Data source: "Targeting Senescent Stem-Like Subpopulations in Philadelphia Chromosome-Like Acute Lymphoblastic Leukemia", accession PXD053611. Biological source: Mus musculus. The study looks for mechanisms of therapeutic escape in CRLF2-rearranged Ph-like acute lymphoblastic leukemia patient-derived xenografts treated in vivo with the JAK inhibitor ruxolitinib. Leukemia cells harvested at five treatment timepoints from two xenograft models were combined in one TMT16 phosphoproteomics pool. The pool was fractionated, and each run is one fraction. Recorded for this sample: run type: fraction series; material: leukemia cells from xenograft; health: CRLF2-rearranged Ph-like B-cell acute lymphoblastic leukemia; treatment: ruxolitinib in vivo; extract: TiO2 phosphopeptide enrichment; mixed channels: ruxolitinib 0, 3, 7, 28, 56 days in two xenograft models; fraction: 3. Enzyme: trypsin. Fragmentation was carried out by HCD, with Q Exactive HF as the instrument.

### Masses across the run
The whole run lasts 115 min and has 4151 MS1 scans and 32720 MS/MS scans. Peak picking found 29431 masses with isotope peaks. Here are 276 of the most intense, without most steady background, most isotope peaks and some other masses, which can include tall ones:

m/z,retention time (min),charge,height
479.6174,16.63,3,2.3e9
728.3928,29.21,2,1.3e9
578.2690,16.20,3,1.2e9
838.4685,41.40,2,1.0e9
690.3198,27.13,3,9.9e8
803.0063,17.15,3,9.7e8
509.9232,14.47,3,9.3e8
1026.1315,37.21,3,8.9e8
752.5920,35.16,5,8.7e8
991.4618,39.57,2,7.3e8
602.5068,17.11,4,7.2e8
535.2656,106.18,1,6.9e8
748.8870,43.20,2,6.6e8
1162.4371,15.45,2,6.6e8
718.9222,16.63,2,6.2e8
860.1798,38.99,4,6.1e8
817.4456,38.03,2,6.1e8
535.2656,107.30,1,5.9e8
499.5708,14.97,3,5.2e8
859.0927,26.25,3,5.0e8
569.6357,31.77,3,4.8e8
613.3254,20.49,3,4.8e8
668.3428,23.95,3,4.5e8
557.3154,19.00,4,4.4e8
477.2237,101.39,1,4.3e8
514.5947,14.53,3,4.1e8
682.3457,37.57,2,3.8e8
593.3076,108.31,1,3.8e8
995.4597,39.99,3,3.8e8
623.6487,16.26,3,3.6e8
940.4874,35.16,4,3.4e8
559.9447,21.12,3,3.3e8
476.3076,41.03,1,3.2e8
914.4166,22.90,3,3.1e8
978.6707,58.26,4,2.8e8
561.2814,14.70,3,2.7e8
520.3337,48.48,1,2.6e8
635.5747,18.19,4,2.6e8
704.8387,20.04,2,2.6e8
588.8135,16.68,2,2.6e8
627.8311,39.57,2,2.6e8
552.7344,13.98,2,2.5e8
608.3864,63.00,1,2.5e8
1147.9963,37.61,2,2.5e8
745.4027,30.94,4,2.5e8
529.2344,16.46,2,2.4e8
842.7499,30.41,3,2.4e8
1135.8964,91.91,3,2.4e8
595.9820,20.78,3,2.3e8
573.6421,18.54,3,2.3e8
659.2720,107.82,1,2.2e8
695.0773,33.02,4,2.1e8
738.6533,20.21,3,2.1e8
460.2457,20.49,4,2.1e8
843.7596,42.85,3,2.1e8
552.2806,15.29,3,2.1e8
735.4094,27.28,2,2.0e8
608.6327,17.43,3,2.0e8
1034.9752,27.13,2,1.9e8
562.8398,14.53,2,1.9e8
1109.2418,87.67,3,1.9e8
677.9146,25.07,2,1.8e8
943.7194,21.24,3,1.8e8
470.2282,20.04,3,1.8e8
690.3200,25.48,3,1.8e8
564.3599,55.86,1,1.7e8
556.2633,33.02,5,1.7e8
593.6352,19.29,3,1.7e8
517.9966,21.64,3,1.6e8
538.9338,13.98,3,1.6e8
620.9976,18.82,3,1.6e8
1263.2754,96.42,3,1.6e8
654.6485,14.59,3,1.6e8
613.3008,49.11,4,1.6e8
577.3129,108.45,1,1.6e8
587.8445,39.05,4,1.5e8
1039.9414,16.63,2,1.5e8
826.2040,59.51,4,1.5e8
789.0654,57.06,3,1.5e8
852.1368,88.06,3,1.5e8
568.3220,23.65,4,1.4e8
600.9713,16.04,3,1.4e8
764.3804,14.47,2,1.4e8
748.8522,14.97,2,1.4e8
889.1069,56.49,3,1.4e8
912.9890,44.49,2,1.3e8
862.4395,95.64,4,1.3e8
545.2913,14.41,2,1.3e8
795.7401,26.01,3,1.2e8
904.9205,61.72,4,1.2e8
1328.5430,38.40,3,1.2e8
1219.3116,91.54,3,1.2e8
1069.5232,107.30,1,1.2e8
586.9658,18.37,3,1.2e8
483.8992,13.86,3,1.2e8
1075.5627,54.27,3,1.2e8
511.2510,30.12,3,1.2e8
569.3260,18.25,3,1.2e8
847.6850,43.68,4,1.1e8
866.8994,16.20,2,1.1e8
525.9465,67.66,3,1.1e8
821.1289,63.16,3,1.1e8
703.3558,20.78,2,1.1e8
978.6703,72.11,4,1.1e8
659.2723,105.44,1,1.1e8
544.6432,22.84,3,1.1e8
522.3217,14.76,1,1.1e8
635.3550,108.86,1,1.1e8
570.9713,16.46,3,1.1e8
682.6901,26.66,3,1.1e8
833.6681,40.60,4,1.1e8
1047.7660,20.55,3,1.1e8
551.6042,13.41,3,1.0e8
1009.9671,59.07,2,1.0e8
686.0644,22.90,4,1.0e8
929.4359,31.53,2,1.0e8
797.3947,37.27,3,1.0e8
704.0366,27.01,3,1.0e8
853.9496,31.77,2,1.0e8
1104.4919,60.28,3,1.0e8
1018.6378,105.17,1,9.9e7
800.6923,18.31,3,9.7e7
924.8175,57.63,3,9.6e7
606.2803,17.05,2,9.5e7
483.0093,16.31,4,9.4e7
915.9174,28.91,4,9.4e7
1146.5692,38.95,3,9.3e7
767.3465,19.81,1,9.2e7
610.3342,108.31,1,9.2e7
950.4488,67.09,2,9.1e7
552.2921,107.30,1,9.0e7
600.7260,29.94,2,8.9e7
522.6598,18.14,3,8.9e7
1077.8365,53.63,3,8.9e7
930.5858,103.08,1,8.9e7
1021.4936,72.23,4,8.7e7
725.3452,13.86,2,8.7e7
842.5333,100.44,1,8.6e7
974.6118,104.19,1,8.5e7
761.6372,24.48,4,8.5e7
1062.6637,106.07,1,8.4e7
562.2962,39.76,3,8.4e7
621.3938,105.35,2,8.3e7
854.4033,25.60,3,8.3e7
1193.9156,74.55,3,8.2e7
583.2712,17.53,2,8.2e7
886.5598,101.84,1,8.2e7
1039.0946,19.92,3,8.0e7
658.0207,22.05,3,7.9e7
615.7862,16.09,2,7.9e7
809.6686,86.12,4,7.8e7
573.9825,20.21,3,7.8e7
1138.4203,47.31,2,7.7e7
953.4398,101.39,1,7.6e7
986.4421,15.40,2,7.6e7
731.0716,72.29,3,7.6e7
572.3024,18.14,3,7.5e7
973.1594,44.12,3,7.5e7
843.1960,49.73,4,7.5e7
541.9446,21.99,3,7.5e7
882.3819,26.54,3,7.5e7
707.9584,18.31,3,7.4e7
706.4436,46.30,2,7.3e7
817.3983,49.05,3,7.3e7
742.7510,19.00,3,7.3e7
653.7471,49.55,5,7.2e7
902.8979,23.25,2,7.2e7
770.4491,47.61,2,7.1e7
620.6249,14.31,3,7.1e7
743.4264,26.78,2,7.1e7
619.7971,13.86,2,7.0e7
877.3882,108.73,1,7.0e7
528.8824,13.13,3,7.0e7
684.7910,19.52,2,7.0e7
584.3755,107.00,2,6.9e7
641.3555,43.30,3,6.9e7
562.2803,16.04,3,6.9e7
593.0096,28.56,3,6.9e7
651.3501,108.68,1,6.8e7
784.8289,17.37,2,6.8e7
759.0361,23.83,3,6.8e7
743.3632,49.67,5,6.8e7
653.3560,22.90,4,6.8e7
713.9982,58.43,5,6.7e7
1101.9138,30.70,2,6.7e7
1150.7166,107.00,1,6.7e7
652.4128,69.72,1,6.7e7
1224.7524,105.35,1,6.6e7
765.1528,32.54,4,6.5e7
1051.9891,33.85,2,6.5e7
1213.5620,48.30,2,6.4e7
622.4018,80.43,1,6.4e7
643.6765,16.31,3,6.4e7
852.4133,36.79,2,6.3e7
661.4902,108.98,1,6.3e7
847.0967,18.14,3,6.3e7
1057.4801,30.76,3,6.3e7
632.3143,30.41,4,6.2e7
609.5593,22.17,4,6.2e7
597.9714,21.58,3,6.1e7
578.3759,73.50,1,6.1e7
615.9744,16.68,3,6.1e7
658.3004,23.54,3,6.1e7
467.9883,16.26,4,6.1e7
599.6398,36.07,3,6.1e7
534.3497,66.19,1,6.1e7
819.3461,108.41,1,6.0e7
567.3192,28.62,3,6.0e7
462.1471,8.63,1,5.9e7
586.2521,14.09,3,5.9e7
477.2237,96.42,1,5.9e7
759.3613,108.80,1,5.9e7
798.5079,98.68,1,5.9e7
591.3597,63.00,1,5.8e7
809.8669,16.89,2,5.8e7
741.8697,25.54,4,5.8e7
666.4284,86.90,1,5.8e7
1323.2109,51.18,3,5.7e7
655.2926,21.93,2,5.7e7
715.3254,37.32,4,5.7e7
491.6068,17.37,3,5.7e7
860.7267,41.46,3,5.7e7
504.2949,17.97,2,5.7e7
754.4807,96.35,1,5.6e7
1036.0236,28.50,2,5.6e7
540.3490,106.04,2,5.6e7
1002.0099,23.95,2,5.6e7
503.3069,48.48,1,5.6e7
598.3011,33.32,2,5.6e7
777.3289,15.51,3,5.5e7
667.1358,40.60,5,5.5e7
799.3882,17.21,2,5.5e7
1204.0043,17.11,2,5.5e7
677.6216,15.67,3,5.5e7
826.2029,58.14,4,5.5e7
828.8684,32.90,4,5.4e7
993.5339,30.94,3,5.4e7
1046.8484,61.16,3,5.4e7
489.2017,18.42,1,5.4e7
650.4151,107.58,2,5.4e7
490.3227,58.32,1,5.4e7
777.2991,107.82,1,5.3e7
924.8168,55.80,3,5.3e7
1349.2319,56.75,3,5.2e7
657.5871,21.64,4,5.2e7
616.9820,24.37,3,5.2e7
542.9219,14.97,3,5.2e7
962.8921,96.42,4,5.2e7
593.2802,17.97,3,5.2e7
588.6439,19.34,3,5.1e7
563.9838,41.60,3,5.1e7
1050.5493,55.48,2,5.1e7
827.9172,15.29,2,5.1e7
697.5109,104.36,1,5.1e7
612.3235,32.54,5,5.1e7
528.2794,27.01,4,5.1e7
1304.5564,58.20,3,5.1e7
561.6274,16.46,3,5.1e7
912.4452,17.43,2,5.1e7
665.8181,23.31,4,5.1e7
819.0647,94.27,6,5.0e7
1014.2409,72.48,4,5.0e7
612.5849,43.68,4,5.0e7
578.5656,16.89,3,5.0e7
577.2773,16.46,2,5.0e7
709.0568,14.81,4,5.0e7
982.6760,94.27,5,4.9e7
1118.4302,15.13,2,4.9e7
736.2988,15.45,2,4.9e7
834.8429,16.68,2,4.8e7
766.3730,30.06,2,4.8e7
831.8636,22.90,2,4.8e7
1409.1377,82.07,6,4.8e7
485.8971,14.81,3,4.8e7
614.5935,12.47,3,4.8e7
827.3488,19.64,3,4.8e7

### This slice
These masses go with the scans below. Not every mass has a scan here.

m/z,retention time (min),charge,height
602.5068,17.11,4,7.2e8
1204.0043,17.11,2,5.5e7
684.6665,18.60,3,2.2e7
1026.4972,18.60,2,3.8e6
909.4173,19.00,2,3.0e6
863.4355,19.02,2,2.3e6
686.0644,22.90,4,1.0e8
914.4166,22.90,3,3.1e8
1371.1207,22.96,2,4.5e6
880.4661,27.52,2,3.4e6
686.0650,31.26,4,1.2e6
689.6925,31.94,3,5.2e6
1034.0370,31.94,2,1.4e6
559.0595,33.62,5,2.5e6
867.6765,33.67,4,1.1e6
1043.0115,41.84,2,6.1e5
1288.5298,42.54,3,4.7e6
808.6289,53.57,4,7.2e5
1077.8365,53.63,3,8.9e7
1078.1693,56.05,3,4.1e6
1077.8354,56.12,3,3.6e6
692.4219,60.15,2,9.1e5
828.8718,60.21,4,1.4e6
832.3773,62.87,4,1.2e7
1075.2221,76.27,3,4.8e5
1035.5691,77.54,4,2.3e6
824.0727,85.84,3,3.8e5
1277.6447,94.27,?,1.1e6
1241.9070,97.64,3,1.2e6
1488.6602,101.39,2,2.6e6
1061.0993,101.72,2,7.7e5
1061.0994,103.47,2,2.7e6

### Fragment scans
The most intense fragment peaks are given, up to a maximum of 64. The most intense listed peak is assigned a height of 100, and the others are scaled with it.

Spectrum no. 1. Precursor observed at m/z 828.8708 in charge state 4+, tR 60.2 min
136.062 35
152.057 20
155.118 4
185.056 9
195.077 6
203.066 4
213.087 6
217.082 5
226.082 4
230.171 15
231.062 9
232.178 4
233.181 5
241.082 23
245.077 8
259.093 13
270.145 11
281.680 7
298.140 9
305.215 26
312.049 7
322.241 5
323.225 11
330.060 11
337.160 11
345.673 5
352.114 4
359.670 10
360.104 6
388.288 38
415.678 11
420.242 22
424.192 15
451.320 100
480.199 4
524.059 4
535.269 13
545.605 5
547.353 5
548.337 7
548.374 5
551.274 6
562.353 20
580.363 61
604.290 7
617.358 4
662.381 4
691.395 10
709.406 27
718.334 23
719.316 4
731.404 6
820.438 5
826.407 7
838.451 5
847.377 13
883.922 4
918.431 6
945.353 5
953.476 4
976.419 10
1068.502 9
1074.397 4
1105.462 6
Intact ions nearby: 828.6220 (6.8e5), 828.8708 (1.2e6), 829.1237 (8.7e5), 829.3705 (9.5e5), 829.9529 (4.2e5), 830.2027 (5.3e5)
Shortlist:
* (tmtpro)-DDS(ph)NEEENK(tmtpro)DS(ph)LVDDEEEK(tmtpro) selected as M+1: confident, 99%
Assigned peaks: internal DD-CO 203.066, internal DE-CO 217.082, internal DD 231.062, internal EE-H2O 241.082, internal DE 245.077, internal EE 259.093, y2-H2O^2+ 281.680, intact tag 305.215, internal DDE 360.104, b1 420.242, y1 451.320, b2 535.269, internal NK(tmtpro) 547.353, internal K(tmtpro)D 548.337, y2-H2O 562.353, y2 580.363, b3-H3PO4 604.290, internal NK(tmtpro)D 662.381, y3-H2O 691.395, y3 709.406, b4-H3PO4 718.334, y4-H2O 820.438, b9-H3PO4^2+ 826.407, y4 838.451, b5-H3PO4 847.377, b10-H3PO4^2+ 883.922, b5 945.353, y5 953.476, b6-H3PO4 976.419, y6 1068.502, b6 1074.397, b7-H3PO4 1105.462

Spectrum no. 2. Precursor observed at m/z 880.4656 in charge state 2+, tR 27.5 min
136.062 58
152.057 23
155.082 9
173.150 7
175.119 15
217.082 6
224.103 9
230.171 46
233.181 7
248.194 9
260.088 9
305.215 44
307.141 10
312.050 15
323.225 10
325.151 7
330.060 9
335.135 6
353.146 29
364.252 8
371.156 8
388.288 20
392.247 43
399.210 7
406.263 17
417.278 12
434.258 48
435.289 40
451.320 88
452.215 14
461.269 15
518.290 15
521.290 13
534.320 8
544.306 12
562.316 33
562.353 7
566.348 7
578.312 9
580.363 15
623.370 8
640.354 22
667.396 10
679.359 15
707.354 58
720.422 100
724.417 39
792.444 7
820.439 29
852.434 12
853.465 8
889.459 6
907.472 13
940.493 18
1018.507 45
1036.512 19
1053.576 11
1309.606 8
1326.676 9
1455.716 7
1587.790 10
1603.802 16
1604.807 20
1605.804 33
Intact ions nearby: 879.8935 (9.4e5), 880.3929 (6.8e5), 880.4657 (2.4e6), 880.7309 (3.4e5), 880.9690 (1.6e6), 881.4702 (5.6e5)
Shortlist:
* (tmtpro)-ESGELSEGSEK(tmtpro): confident, 99%
Assigned peaks: intact tag 305.215, a1 406.263, b1 434.258, y1 451.320, y7-H2O^2+ 518.290, b2 521.290, y2-H2O 562.353, b3 578.312, y2 580.363, y3 667.396, a4 679.359, b4 707.354, y4 724.417, a5 792.444, b5 820.439, y5 853.465, b6-H2O 889.459, b6 907.472, y6 940.493, b7-H2O 1018.507, b7 1036.512, y7 1053.576, b10 1309.606, y10 1326.676

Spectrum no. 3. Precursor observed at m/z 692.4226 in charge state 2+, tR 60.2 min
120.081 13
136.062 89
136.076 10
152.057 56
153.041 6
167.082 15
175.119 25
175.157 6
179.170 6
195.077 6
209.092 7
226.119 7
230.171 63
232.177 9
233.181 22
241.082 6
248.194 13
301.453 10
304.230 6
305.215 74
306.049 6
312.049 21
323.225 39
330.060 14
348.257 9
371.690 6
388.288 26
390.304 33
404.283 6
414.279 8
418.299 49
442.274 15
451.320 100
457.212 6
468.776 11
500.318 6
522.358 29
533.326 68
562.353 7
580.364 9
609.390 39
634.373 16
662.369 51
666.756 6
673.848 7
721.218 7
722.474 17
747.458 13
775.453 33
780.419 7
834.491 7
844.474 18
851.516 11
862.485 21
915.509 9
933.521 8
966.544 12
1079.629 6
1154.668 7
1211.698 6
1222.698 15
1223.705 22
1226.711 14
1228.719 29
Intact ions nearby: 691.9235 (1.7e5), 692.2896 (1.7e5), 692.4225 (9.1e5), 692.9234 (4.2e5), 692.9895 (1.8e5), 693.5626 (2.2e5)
Shortlist:
* (tmtpro)-LDELSAK(tmtpro): confident, 99%
Assigned peaks: intact tag 305.215, a1 390.304, b1 418.299, y1 451.320, y2 522.358, b2 533.326, y3 609.390, a3 634.373, b3 662.369, y4 722.474, a4 747.458, b4 775.453, y5-NH3 834.491, b5-H2O 844.474, y5 851.516, b5 862.485, b6-H2O 915.509, b6 933.521, y6 966.544

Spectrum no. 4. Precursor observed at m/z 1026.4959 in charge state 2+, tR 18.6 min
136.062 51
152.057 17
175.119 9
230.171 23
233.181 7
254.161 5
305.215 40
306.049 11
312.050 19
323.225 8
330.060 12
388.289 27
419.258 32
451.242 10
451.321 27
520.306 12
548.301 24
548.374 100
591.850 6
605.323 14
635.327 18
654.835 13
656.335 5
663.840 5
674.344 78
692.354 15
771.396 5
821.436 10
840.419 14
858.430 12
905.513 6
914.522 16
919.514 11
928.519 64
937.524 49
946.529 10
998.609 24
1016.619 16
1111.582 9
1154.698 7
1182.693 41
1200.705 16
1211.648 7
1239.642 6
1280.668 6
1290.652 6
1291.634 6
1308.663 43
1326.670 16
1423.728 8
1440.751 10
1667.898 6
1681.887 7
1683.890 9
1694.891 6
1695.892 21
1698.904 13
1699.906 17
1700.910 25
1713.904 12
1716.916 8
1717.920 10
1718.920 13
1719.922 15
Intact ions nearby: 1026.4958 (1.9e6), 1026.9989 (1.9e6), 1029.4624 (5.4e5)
Shortlist:
* (tmtpro)-NEGS(ph)PSPRQS(ph)PK(tmtpro): confident, 98%
Assigned peaks: intact tag 305.215, b1 419.258, y1 451.321, a2 520.306, b2 548.301, y2 548.374, y8-H3PO4^2+ 591.850, b3 605.323, b4-H3PO4 674.344, b5-H3PO4 771.396, b6-H3PO4 858.430, y6-H3PO4 998.609, b8-H3PO4 1111.582, y8-H3PO4 1182.693, b9-H3PO4 1239.642, y8 1280.668

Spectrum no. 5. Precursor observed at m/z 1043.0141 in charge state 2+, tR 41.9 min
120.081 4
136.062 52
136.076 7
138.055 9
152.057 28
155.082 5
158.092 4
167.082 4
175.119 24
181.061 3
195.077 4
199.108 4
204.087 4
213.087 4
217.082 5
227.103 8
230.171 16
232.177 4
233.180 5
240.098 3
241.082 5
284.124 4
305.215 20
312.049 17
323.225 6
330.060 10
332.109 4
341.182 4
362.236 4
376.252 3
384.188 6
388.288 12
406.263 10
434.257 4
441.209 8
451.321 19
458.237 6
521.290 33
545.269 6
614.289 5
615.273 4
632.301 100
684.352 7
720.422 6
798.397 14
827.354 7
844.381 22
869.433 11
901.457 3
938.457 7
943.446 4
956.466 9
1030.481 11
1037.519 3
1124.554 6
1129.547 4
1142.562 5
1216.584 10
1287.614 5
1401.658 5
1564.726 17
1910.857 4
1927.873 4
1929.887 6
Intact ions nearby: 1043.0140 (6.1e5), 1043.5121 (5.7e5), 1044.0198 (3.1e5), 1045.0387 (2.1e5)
Shortlist:
* (tmtpro)-TDYNASVSVPDSSGPER: confident, 99%
Assigned peaks: imm Y 136.076, internal GP 155.082, y1-NH3 158.092, y1 175.119, internal PE-CO 199.108, internal PD 213.087, internal PE 227.103, internal GPE 284.124, intact tag 305.215, y3-NH3 384.188, b1 406.263, y4-NH3 441.209, y4 458.237, b2 521.290, y5 545.269, y6-H2O 614.289, y6-NH3 615.273, y6 632.301, b3 684.352, b4 798.397, y8-NH3 827.354, y8 844.381, b5 869.433, b6-H2O 938.457, y9 943.446, b6 956.466, y10 1030.481, b7-H2O 1037.519, b8-H2O 1124.554, y11 1129.547, b8 1142.562, y12 1216.584, y13 1287.614, y14 1401.658, y15 1564.726

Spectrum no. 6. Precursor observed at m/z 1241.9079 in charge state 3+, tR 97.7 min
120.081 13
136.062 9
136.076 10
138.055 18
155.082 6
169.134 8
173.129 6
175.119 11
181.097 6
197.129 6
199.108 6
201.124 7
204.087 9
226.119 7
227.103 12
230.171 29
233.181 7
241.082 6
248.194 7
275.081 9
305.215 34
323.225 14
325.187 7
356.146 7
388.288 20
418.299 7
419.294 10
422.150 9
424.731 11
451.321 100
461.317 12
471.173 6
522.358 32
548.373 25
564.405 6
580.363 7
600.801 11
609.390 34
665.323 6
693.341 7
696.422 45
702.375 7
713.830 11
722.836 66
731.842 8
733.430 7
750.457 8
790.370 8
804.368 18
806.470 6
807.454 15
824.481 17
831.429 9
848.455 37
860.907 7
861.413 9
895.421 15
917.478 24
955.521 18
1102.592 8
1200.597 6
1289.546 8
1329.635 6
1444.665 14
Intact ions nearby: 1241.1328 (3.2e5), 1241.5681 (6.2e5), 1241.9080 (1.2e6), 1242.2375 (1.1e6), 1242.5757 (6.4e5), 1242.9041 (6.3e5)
Shortlist:
* (tmtpro)-RGTGGDS(ph)GPEEDYLSLGAEAC(cam)NFMQSSAK(tmtpro) selected as M+1: confident, 99%
Assigned peaks: imm F 120.081, imm Y 136.076, internal GP 155.082, internal LS-CO 173.129, internal PE-CO 199.108, internal LS 201.124, internal PE 227.103, internal C(cam)N 275.081, intact tag 305.215, internal PEE 356.146, internal C(cam)NF 422.150, b6^2+ 424.731, y1 451.321, b1 461.317, internal PEED 471.173, y2 522.358, b10-H3PO4^2+ 600.801, y3 609.390, b11-H3PO4^2+ 665.323, y4 696.422, b12-H3PO4^2+ 722.836, b5 733.430, b13-H3PO4^2+ 804.368, y5-H2O 806.470, y5-NH3 807.454, y5 824.481, b6-NH3 831.429, b6 848.455, b14-H3PO4^2+ 860.907, b14-H3PO4^2+ isotope 861.413, b7-H3PO4 917.478, y6 955.521, y7 1102.592, b10-H3PO4 1200.597, b11-H3PO4 1329.635, b12-H3PO4 1444.665

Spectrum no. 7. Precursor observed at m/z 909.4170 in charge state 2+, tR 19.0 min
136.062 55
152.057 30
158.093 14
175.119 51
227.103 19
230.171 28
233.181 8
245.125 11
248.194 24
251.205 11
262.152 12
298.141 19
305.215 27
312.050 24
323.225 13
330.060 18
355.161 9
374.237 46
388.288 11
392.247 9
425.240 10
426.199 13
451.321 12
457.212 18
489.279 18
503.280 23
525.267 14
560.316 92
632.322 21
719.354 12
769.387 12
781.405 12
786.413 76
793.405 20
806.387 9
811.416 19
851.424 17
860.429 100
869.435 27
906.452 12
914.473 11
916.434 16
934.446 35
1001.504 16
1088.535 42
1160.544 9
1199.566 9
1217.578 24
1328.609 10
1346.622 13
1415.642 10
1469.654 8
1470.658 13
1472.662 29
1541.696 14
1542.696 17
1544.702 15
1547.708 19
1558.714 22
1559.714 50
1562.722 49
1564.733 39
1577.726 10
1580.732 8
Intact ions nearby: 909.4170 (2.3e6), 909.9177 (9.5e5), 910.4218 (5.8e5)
Shortlist:
* (tmtpro)-S(ph)EESSQPEAGAVSR: confident, 99%
Assigned peaks: y1-NH3 158.093, y1 175.119, internal PE 227.103, y2-NH3 245.125, y2 262.152, internal PEA 298.141, intact tag 305.215, internal QPE 355.161, internal QPEA 426.199, y5 489.279, b2-H3PO4 503.280, internal PEAGAV 525.267, y6 560.316, b3-H3PO4 632.322, b4-H3PO4 719.354, y8-NH3 769.387, y8 786.413, b5-H3PO4 806.387, precursor-H3PO4^2+ 860.429, y9 914.473, b6-H3PO4 934.446, y10 1001.504, y11 1088.535, b8-H3PO4 1160.544, y12-H2O 1199.566, y12 1217.578, y13-H2O 1328.609, y13 1346.622

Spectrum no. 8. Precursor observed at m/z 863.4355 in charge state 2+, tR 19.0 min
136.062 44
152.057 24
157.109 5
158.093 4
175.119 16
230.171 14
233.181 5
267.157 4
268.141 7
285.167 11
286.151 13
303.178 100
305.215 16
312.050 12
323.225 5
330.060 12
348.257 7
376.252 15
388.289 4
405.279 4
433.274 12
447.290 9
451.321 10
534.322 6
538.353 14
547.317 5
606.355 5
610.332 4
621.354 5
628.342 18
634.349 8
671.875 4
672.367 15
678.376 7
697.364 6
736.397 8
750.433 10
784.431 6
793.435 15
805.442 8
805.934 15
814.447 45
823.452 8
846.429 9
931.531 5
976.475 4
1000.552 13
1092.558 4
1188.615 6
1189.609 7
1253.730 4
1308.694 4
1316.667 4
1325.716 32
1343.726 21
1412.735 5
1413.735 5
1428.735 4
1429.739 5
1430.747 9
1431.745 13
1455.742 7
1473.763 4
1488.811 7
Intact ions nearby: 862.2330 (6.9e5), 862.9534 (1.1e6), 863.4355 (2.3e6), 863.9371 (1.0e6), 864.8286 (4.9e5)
Shortlist:
* (tmtpro)-AASSGPRS(ph)PLDQR: confident, 99%
Assigned peaks: y1-H2O 157.109, y1-NH3 158.093, y1 175.119, y2-H2O 285.167, y2-NH3 286.151, y2 303.178, intact tag 305.215, a1 348.257, b1 376.252, b2 447.290, b3 534.322, y5-H2O 610.332, b4 621.354, y5 628.342, b5 678.376, y6-H3PO4 697.364, precursor-H3PO4^2+ 814.447, b7 931.531, b8-H3PO4 1000.552, b11-H3PO4 1325.716
Looks chimeric with: (tmtpro)-QGGSPDEPDSK(tmtpro), 2+, precursor 862.95. Ions: y1 451.321, y2 538.353, b3 547.317, b4 634.349, y4 750.433, b6 846.429

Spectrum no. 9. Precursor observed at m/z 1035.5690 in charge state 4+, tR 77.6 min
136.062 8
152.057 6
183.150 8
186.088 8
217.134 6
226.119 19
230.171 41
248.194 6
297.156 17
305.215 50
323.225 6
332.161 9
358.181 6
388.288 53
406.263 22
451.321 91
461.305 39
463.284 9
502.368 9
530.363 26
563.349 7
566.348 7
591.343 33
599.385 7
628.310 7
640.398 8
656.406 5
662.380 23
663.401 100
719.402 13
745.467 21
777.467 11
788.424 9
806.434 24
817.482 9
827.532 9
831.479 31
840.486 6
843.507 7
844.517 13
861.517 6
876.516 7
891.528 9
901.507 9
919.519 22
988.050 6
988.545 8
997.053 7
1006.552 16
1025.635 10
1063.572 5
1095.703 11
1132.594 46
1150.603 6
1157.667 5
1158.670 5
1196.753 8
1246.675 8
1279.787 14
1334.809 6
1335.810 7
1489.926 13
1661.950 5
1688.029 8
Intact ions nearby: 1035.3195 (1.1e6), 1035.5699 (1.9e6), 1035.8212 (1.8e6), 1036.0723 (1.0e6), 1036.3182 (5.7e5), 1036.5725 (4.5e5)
Shortlist:
* (tmtpro)-TGQAGSLSGSPK(tmtpro)PFS(ph)PQAPTPIM(ox)TK(tmtpro)PDK(tmtpro) selected as M+1: likely, 65%
* (tmtpro)-TGQAGSLSGS(ph)PK(tmtpro)PFSPQAPTPIM(ox)TK(tmtpro)PDK(tmtpro) selected as M+1: unlikely, 25%
* (tmtpro)-TGQAGSLSGSPK(tmtpro)PFS(ph)PQAPTP(ox)IMTK(tmtpro)PDK(tmtpro) selected as M+1: unlikely, 5%
The peaks do not settle the modification site.
Assigned peaks (top candidate): internal GQ 186.088, internal PQ 226.119, internal PQA 297.156, intact tag 305.215, internal PIM(ox) 358.181, b1 406.263, y1 451.321, b2 463.284, internal PK(tmtpro)-CO 502.368, internal PK(tmtpro) 530.363, a3 563.349, y2 566.348, b3 591.343, b4 662.380, y3 663.401, b5 719.402, y8-CH4SO^2+ 745.467, y8^2+ 777.467, b6-H2O 788.424, b6 806.434, b12-H2O^2+ 831.479, b12^2+ 840.486, y10-CH4SO^2+ 844.517, y10^2+ 876.516, a7 891.528, b7-H2O 901.507, b7 919.519, b8-H2O 988.545, b15-H3PO4^2+ 997.053, b8 1006.552, b9 1063.572, y4 1095.703, b10-H2O 1132.594, b10 1150.603, y5 1196.753, y6-CH4SO 1279.787, y8-CH4SO 1489.926, b12-H2O 1661.950, y10-CH4SO 1688.029

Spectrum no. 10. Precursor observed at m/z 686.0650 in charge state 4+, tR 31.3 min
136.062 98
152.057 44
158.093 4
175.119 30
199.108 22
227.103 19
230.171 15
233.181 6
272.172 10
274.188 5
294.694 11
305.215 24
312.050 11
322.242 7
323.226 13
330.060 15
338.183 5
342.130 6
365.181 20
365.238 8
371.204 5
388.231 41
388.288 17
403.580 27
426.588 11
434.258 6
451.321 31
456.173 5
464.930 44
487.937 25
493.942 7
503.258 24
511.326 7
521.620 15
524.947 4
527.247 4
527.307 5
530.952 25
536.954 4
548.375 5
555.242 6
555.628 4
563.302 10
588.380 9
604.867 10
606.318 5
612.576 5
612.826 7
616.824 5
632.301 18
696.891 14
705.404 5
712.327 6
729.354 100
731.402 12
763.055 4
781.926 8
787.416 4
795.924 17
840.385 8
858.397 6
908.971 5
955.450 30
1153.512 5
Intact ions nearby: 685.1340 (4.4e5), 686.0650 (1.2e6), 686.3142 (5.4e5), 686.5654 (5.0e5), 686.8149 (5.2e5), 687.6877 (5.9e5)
Shortlist:
* (tmtpro)-RK(tmtpro)AEDS(ph)DS(ph)EPEPEDNVR: confident, 99%
Assigned peaks: y1-NH3 158.093, y1 175.119, y2 274.188, intact tag 305.215, internal PED 342.130, y6^2+ 365.181, b4^3+ 365.238, y3-NH3 371.204, y3 388.231, b5^3+ 403.580, internal PEDN 456.173, y4 503.258, internal PEDNV 555.242, b5^2+ 604.867, y5 632.301, b7-H3PO4^2+ 696.891, y6-NH3 712.327, y6 729.354, y7-H2O 840.385, y7 858.397, y8 955.450, y10-H3PO4 1153.512

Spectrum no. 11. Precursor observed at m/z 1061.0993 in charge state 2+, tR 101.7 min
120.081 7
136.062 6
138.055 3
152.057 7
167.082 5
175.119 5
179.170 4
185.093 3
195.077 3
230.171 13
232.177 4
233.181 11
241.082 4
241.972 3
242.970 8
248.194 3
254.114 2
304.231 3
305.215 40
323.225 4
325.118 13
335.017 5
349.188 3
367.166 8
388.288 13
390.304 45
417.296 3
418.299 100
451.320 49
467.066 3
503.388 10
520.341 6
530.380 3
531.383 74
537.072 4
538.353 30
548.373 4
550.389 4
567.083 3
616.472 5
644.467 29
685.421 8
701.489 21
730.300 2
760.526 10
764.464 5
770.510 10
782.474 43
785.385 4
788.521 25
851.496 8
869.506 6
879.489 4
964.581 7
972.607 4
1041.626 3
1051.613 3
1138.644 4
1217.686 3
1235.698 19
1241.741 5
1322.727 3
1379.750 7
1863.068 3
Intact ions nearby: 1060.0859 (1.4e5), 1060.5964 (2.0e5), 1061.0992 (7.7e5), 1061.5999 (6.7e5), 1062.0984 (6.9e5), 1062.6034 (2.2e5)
Shortlist:
* (tmtpro)-LLLGSPSSLS(ph)PFSK(tmtpro): likely, 70%
* (tmtpro)-LLLGSPSS(ph)LSPFSK(tmtpro): unlikely, 25%
The peaks do not settle the modification site.
Assigned peaks (top candidate): imm F 120.081, internal SP-H2O 167.082, internal SP 185.093, intact tag 305.215, a1 390.304, b1 418.299, y1 451.320, a2 503.388, y2-H2O 520.341, b2 531.383, y2 538.353, a3 616.472, b3 644.467, y3 685.421, b4 701.489, a5 760.526, y4-H2O 764.464, b5-H2O 770.510, y4 782.474, b5 788.521, y5-H3PO4 851.496, y6-H3PO4 964.581, b7 972.607, b8-H2O 1041.626, y7-H3PO4 1051.613, y8-H3PO4 1138.644, y9-H3PO4 1235.698, b10-H3PO4 1241.741, y10-H3PO4 1322.727, y11-H3PO4 1379.750

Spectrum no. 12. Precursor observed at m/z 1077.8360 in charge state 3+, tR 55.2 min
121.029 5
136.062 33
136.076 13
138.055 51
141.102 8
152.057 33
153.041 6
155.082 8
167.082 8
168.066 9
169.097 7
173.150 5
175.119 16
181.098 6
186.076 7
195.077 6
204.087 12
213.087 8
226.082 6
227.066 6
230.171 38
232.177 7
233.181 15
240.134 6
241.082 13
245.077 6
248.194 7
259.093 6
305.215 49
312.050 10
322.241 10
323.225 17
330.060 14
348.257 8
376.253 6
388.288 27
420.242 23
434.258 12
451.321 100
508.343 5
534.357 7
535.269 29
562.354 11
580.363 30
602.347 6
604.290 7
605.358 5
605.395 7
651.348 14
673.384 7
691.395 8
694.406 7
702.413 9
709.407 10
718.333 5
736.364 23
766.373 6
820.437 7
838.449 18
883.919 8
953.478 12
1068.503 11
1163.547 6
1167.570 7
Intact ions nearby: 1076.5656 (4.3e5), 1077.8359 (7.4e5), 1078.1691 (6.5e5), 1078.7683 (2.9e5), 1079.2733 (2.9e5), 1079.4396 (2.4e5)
Shortlist:
* (tmtpro)-DDS(ph)NEEENK(tmtpro)DSLVDDEEEK(tmtpro): confident, 98%
Assigned peaks: intact tag 305.215, b1 420.242, y1 451.321, b2 535.269, y2-H2O 562.354, y2 580.363, b3-H3PO4 604.290, y3-H2O 691.395, y3 709.407, b4-H3PO4 718.333, y4-H2O 820.437, y4 838.449, b10-H3PO4^2+ 883.919, y5 953.478, y6 1068.503, y7 1167.570

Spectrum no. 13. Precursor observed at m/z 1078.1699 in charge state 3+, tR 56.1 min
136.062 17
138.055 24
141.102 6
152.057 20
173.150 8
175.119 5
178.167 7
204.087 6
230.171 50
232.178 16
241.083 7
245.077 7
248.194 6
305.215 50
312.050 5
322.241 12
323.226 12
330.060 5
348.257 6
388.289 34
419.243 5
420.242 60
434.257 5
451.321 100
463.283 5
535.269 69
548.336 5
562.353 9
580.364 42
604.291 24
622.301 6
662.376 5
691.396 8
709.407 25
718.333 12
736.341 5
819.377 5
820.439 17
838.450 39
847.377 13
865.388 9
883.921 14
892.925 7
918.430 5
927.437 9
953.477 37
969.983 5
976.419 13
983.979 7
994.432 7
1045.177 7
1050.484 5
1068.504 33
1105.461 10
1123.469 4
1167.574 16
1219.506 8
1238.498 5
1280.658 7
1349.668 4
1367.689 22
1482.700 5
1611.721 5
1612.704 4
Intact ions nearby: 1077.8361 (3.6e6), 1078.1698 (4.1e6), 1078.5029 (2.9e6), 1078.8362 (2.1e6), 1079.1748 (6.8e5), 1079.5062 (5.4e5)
Shortlist:
* (tmtpro)-DDSNEEENK(tmtpro)DS(ph)LVDDEEEK(tmtpro) selected as M+1: likely, 80%
* (tmtpro)-DDS(ph)NEEENK(tmtpro)DSLVDDEEEK(tmtpro) selected as M+1: unlikely, 15%
The peaks do not settle the modification site.
Assigned peaks (top candidate): internal DE 245.077, intact tag 305.215, b1 420.242, y1 451.321, b2 535.269, internal K(tmtpro)D 548.336, y2-H2O 562.353, y2 580.364, b3-H2O 604.291, b3 622.301, internal NK(tmtpro)D 662.376, y3-H2O 691.396, y3 709.407, b4-H2O 718.333, b4 736.341, y4-H2O 820.439, y4 838.450, b5-H2O 847.377, b5 865.388, b10-H2O^2+ 883.921, b10^2+ 892.925, b11-H3PO4^2+ 927.437, y5 953.477, b11^2+ 976.419, b12-H3PO4^2+ 983.979, b6 994.432, precursor-H3PO4^3+ 1045.177, y6-H2O 1050.484, y6 1068.504, b7-H2O 1105.461, b7 1123.469, y7 1167.574, b8-H2O 1219.506, y8 1280.658, y9-H3PO4 1349.668

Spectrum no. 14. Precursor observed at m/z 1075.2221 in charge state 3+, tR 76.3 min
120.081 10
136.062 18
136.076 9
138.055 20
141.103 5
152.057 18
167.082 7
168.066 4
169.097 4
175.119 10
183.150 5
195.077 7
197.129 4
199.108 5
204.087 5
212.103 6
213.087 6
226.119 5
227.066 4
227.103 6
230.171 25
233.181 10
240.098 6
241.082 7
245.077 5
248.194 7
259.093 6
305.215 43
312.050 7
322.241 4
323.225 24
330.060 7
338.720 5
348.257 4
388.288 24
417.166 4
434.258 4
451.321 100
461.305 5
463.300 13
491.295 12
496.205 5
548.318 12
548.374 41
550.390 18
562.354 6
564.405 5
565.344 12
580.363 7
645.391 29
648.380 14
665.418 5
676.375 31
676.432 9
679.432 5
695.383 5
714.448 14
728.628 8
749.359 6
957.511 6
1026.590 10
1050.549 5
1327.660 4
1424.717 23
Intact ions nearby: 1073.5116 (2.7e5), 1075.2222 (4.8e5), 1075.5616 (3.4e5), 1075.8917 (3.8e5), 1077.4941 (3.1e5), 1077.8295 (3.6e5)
Shortlist:
* (tmtpro)-WGQPPSPTPVPRPPDADPNTPS(ph)PK(tmtpro): likely, 80%
* (tmtpro)-WGQPPSPTPVPRPPDADPNT(ph)PSPK(tmtpro): unlikely, 10%
The peaks do not settle the modification site.
Assigned peaks (top candidate): intact tag 305.215, y1 451.321, a1 463.300, b1 491.295, internal PPDAD 496.205, b2 548.318, y2 548.374, a3 648.380, b3 676.375, y4-H3PO4 714.448, b6 957.511, y7-H3PO4 1026.590, b17^2+ 1050.549

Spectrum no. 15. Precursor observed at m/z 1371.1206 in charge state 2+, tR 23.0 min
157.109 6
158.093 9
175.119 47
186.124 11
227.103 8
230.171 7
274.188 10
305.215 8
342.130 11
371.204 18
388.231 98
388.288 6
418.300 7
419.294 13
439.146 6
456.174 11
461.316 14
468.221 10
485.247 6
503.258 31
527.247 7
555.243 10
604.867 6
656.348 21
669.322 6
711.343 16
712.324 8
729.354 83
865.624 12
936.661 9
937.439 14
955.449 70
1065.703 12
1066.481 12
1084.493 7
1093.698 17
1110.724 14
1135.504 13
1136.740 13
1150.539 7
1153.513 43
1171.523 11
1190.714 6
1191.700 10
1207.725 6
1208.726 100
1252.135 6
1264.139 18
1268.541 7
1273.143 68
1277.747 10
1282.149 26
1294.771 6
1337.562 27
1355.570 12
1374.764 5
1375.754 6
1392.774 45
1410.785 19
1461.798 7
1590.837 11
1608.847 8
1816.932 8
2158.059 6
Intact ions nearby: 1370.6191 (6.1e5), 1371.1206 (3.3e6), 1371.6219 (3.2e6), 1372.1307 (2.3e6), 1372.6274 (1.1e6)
Same neutral mass as scan 10, at another charge, but 8 min earlier. Shared peaks include scan 10's y1, y2, y3, y4, y6 and y8.
Shortlist:
* (tmtpro)-RK(tmtpro)AEDS(ph)DS(ph)EPEPEDNVR: confident, 99%
Assigned peaks: y1-H2O 157.109, y1-NH3 158.093, y1 175.119, internal EP 227.103, y2 274.188, intact tag 305.215, internal PED 342.130, y3-NH3 371.204, y3 388.231, internal PEDN 456.174, b1 461.316, y4-H2O 485.247, y4 503.258, internal PEDNV 555.243, y6-H2O 711.343, y6-NH3 712.324, y6 729.354, a2 865.624, a3 936.661, y8-H2O 937.439, y8 955.449, a4 1065.703, y9-H2O 1066.481, y9 1084.493, b4 1093.698, y10-H3PO4 1153.513, b5-H2O 1190.714, b5-NH3 1191.700, b5 1208.726, y11-H3PO4 1268.541, b6-H3PO4 1277.747, b7-H3PO4 1392.774

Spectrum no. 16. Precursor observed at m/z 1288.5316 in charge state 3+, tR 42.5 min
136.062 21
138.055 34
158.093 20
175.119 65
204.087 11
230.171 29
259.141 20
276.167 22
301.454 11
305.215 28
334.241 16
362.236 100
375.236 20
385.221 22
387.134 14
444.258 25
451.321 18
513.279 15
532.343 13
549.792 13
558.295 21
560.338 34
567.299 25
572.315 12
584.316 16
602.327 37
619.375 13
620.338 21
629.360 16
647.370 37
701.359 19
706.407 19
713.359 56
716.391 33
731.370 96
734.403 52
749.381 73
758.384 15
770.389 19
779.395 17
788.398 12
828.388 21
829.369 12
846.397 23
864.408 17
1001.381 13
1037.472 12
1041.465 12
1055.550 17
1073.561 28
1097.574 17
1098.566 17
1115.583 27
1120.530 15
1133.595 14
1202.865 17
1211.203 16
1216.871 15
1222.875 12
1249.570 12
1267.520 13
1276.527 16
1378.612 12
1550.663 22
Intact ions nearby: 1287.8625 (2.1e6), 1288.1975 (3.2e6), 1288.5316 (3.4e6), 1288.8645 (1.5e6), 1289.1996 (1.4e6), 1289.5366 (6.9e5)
Shortlist: none found

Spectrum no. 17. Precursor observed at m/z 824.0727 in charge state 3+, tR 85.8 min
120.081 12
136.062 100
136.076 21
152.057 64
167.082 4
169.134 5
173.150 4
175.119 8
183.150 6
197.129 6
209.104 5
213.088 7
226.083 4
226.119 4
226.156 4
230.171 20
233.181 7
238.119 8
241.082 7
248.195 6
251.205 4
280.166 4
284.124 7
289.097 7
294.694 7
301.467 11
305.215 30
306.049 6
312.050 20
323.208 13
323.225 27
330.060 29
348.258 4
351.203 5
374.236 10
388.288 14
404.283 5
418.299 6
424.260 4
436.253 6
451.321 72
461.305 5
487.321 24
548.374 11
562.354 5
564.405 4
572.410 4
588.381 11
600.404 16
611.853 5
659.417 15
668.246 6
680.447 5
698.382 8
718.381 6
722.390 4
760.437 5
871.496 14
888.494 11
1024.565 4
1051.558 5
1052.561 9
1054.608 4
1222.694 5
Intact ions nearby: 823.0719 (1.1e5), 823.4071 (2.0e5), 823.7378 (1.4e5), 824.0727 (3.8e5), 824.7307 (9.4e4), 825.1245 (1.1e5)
Shortlist: unknown

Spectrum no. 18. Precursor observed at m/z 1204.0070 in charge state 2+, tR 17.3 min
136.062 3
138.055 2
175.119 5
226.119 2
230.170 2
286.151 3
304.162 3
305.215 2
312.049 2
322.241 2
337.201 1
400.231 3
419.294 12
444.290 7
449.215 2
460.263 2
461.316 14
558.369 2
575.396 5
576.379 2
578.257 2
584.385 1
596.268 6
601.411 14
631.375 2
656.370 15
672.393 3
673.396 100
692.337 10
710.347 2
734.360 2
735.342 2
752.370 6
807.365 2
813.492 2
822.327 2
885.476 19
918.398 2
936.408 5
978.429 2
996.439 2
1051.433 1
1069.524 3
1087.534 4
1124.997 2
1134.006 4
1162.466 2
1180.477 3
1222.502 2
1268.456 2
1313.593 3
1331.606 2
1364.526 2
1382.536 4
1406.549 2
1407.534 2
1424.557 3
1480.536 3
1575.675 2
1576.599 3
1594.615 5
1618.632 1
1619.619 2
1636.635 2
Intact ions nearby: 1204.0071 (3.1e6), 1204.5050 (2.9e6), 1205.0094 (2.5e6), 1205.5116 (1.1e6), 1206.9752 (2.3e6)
Shortlist:
* (tmtpro)-RPDPDS(ph)DEDEDYERER: confident, 99%
Assigned peaks: y1 175.119, y2-H2O 286.151, y2 304.162, intact tag 305.215, internal YER 449.215, y3 460.263, b1 461.316, b2 558.369, internal YERE 578.257, b3-NH3 656.370, b3 673.396, y5-H2O 734.360, y5-NH3 735.342, y5 752.370, b5 885.476, y7-H2O 978.429, y7 996.439, b7-H3PO4 1069.524, y9-H2O 1222.502, b9-H3PO4 1313.593, y11-H3PO4 1424.557, y13-H3PO4 1636.635

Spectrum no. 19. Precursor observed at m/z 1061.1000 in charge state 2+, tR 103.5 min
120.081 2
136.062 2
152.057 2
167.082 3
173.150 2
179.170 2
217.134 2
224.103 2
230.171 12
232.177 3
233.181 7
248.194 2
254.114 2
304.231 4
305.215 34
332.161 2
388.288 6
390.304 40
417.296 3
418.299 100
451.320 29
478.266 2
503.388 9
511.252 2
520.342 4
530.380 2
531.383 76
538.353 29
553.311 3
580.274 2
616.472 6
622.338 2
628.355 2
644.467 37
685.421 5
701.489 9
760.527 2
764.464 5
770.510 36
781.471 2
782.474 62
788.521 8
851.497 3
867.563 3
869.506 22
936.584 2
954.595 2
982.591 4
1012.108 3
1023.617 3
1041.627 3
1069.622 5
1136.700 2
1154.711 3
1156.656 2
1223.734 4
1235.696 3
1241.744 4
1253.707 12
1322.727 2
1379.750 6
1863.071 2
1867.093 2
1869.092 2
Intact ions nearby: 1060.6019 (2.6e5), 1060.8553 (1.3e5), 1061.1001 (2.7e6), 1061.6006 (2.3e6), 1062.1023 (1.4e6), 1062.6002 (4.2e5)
Shortlist:
* (tmtpro)-LLLGS(ph)PSSLSPFSK(tmtpro): confident, 99%
Assigned peaks: imm F 120.081, intact tag 305.215, internal SPF 332.161, a1 390.304, b1 418.299, y1 451.320, a2 503.388, y2-H2O 520.342, b2 531.383, y2 538.353, a3 616.472, b3 644.467, y3 685.421, b4 701.489, y4-H2O 764.464, b5-H3PO4 770.510, y4 782.474, y5-H2O 851.497, b6-H3PO4 867.563, y5 869.506, b7-H3PO4 954.595, y6 982.591, precursor-H3PO4^2+ 1012.108, b8-H3PO4 1041.627, y7 1069.622, b9-H3PO4 1154.711, y8 1156.656, y9-H2O 1235.696, b10-H3PO4 1241.744, y9 1253.707, y10-H3PO4 1322.727, y11-H3PO4 1379.750

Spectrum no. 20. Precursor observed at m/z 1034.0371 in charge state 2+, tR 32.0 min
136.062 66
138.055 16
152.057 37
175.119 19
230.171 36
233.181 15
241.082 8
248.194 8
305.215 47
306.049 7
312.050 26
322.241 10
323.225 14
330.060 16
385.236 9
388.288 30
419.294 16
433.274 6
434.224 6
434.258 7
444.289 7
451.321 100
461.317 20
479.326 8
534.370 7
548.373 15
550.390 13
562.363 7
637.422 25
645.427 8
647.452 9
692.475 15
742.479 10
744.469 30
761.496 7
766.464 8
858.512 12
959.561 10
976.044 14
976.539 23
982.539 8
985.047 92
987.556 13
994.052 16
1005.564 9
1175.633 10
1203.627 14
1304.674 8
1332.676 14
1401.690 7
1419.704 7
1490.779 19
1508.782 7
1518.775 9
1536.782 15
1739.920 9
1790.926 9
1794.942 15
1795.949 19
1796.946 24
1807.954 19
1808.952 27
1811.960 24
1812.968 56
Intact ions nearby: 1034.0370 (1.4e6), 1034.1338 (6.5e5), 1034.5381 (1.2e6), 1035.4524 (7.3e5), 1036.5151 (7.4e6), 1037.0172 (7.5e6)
Shortlist:
* (tmtpro)-RTLS(ph)NESEESVK(tmtpro): probable, 95%
Assigned peaks: intact tag 305.215, y1 451.321, b1 461.317, a2 534.370, y2 550.390, b2 562.363, y3 637.422, a3 647.452, b4-H3PO4 744.469, y4 766.464, b5-H3PO4 858.512, y6 982.539, precursor-H3PO4^2+ 985.047, b6-H3PO4 987.556, b8-H3PO4 1203.627, b9-H3PO4 1332.676, b10-H3PO4 1419.704, y11-H3PO4 1508.782, b11-H3PO4 1518.775

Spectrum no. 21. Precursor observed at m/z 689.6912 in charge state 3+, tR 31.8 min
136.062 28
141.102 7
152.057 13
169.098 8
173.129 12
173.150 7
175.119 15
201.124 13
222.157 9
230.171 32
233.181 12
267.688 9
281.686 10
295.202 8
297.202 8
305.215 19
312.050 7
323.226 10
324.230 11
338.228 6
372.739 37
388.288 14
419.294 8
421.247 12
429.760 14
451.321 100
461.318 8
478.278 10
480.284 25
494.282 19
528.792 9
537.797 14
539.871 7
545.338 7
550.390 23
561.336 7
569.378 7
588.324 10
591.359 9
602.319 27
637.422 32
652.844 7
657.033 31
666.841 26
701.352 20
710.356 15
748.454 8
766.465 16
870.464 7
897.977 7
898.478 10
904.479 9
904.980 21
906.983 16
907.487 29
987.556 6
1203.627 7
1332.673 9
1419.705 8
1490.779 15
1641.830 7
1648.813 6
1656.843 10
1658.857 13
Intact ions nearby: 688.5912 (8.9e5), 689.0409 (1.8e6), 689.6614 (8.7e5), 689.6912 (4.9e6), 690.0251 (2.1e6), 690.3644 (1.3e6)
Same neutral mass as scan 20, in a different charge state and at about the same time. Recurring here: scan 20's b1, y1, y2, y3 and y4.
Shortlist:
* (tmtpro)-RTLS(ph)NESEESVK(tmtpro): confident, 99%
Assigned peaks: b2^2+ 281.686, intact tag 305.215, b3^2+ 338.228, b4-H3PO4^2+ 372.739, b5-H3PO4^2+ 429.760, y1 451.321, b1 461.318, b6-H3PO4^2+ 494.282, b7-H3PO4^2+ 537.797, b2-NH3 545.338, y2 550.390, b8-H3PO4^2+ 602.319, y3 637.422, precursor-H3PO4^3+ 657.033, b9-H3PO4^2+ 666.841, b10-H3PO4^2+ 710.356, y4-H2O 748.454, y4 766.465, b6-H3PO4 987.556, b8-H3PO4 1203.627, b9-H3PO4 1332.673, b10-H3PO4 1419.705

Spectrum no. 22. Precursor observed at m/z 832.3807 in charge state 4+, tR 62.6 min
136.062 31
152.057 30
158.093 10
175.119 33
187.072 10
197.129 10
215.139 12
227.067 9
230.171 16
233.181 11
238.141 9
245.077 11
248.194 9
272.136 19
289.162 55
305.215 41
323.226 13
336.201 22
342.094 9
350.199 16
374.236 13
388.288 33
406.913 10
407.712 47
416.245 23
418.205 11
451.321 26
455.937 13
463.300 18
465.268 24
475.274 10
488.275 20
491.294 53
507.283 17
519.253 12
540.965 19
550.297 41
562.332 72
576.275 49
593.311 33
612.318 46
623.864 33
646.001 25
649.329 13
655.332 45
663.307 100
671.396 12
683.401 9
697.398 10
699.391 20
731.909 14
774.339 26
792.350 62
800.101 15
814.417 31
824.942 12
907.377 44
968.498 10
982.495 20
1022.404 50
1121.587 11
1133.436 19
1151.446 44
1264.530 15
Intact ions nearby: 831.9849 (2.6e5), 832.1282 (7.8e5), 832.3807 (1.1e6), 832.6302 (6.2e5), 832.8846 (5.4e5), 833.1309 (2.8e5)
Shortlist: no confident match

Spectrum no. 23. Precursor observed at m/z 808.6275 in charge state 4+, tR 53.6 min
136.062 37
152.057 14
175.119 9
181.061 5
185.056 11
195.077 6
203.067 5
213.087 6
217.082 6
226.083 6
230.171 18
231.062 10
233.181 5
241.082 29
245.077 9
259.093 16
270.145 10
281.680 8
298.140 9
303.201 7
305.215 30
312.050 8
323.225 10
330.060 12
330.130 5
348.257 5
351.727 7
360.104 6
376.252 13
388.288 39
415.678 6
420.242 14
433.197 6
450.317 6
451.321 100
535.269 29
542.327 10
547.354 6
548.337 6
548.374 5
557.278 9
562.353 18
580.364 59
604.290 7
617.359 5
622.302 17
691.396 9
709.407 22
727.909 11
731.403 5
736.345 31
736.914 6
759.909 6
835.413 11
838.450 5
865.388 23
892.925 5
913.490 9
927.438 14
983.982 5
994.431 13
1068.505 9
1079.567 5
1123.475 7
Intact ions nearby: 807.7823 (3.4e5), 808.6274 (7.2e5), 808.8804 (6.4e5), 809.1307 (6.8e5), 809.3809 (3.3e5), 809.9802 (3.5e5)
Same neutral mass as scan 12, in a different charge state, but 2 min earlier. A modification may sit on another residue here, which would move the fragments between the two sites. Recurring here: that scan's b1, b2, y1, y2, y3, y4 and y6.
Shortlist:
* (tmtpro)-DDSNEEENK(tmtpro)DS(ph)LVDDEEEK(tmtpro): confident, 99%
Assigned peaks: internal DS-H2O 185.056, internal DS 203.067, internal DE-CO 217.082, internal DD 231.062, internal EE-H2O 241.082, internal DE 245.077, internal EE 259.093, y2-H2O^2+ 281.680, intact tag 305.215, internal VDD 330.130, internal DDE 360.104, b1 420.242, y1 451.321, b2 535.269, internal NK(tmtpro) 547.354, internal K(tmtpro)D 548.337, y2-H2O 562.353, y2 580.364, b3-H2O 604.290, b3 622.302, y3-H2O 691.396, y3 709.407, b4 736.345, b9^2+ 835.413, y4 838.450, b5 865.388, b10^2+ 892.925, b11-H3PO4^2+ 927.438, b12-H3PO4^2+ 983.982, b6 994.431, y6 1068.505, b7 1123.475

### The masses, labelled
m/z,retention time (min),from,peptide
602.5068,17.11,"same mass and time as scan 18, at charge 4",(tmtpro)-RPDPDS(ph)DEDEDYERER
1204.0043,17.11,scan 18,(tmtpro)-RPDPDS(ph)DEDEDYERER
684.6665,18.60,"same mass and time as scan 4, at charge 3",(tmtpro)-NEGS(ph)PSPRQS(ph)PK(tmtpro)
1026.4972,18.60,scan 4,(tmtpro)-NEGS(ph)PSPRQS(ph)PK(tmtpro)
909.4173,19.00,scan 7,(tmtpro)-S(ph)EESSQPEAGAVSR
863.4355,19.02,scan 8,(tmtpro)-AASSGPRS(ph)PLDQR
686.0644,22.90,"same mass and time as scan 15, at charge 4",(tmtpro)-RK(tmtpro)AEDS(ph)DS(ph)EPEPEDNVR
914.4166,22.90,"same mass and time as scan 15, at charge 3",(tmtpro)-RK(tmtpro)AEDS(ph)DS(ph)EPEPEDNVR
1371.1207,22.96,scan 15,(tmtpro)-RK(tmtpro)AEDS(ph)DS(ph)EPEPEDNVR
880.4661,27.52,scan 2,(tmtpro)-ESGELSEGSEK(tmtpro)
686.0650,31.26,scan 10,(tmtpro)-RK(tmtpro)AEDS(ph)DS(ph)EPEPEDNVR
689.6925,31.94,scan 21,(tmtpro)-RTLS(ph)NESEESVK(tmtpro)
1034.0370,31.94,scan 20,(tmtpro)-RTLS(ph)NESEESVK(tmtpro)
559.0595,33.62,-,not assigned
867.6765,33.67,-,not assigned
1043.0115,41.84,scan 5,(tmtpro)-TDYNASVSVPDSSGPER
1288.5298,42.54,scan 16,not assigned
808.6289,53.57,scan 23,(tmtpro)-DDSNEEENK(tmtpro)DS(ph)LVDDEEEK(tmtpro)
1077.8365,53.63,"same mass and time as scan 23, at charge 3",(tmtpro)-DDSNEEENK(tmtpro)DS(ph)LVDDEEEK(tmtpro)
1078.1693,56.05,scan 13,(tmtpro)-DDSNEEENK(tmtpro)DS(ph)LVDDEEEK(tmtpro) selected as M+1 (site uncertain)
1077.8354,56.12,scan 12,(tmtpro)-DDS(ph)NEEENK(tmtpro)DSLVDDEEEK(tmtpro)
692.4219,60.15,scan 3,(tmtpro)-LDELSAK(tmtpro)
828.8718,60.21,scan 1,(tmtpro)-DDS(ph)NEEENK(tmtpro)DS(ph)LVDDEEEK(tmtpro) selected as M+1
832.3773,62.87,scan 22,not assigned
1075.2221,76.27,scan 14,(tmtpro)-WGQPPSPTPVPRPPDADPNTPS(ph)PK(tmtpro) (site uncertain)
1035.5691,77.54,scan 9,(tmtpro)-TGQAGSLSGSPK(tmtpro)PFS(ph)PQAPTPIM(ox)TK(tmtpro)PDK(tmtpro) selected as M+1 (site uncertain)
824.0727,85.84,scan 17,not assigned
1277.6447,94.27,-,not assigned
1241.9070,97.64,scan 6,(tmtpro)-RGTGGDS(ph)GPEEDYLSLGAEAC(cam)NFMQSSAK(tmtpro) selected as M+1
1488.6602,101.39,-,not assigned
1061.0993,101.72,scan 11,(tmtpro)-LLLGSPSSLS(ph)PFSK(tmtpro) (site uncertain)
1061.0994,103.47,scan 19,(tmtpro)-LLLGS(ph)PSSLSPFSK(tmtpro)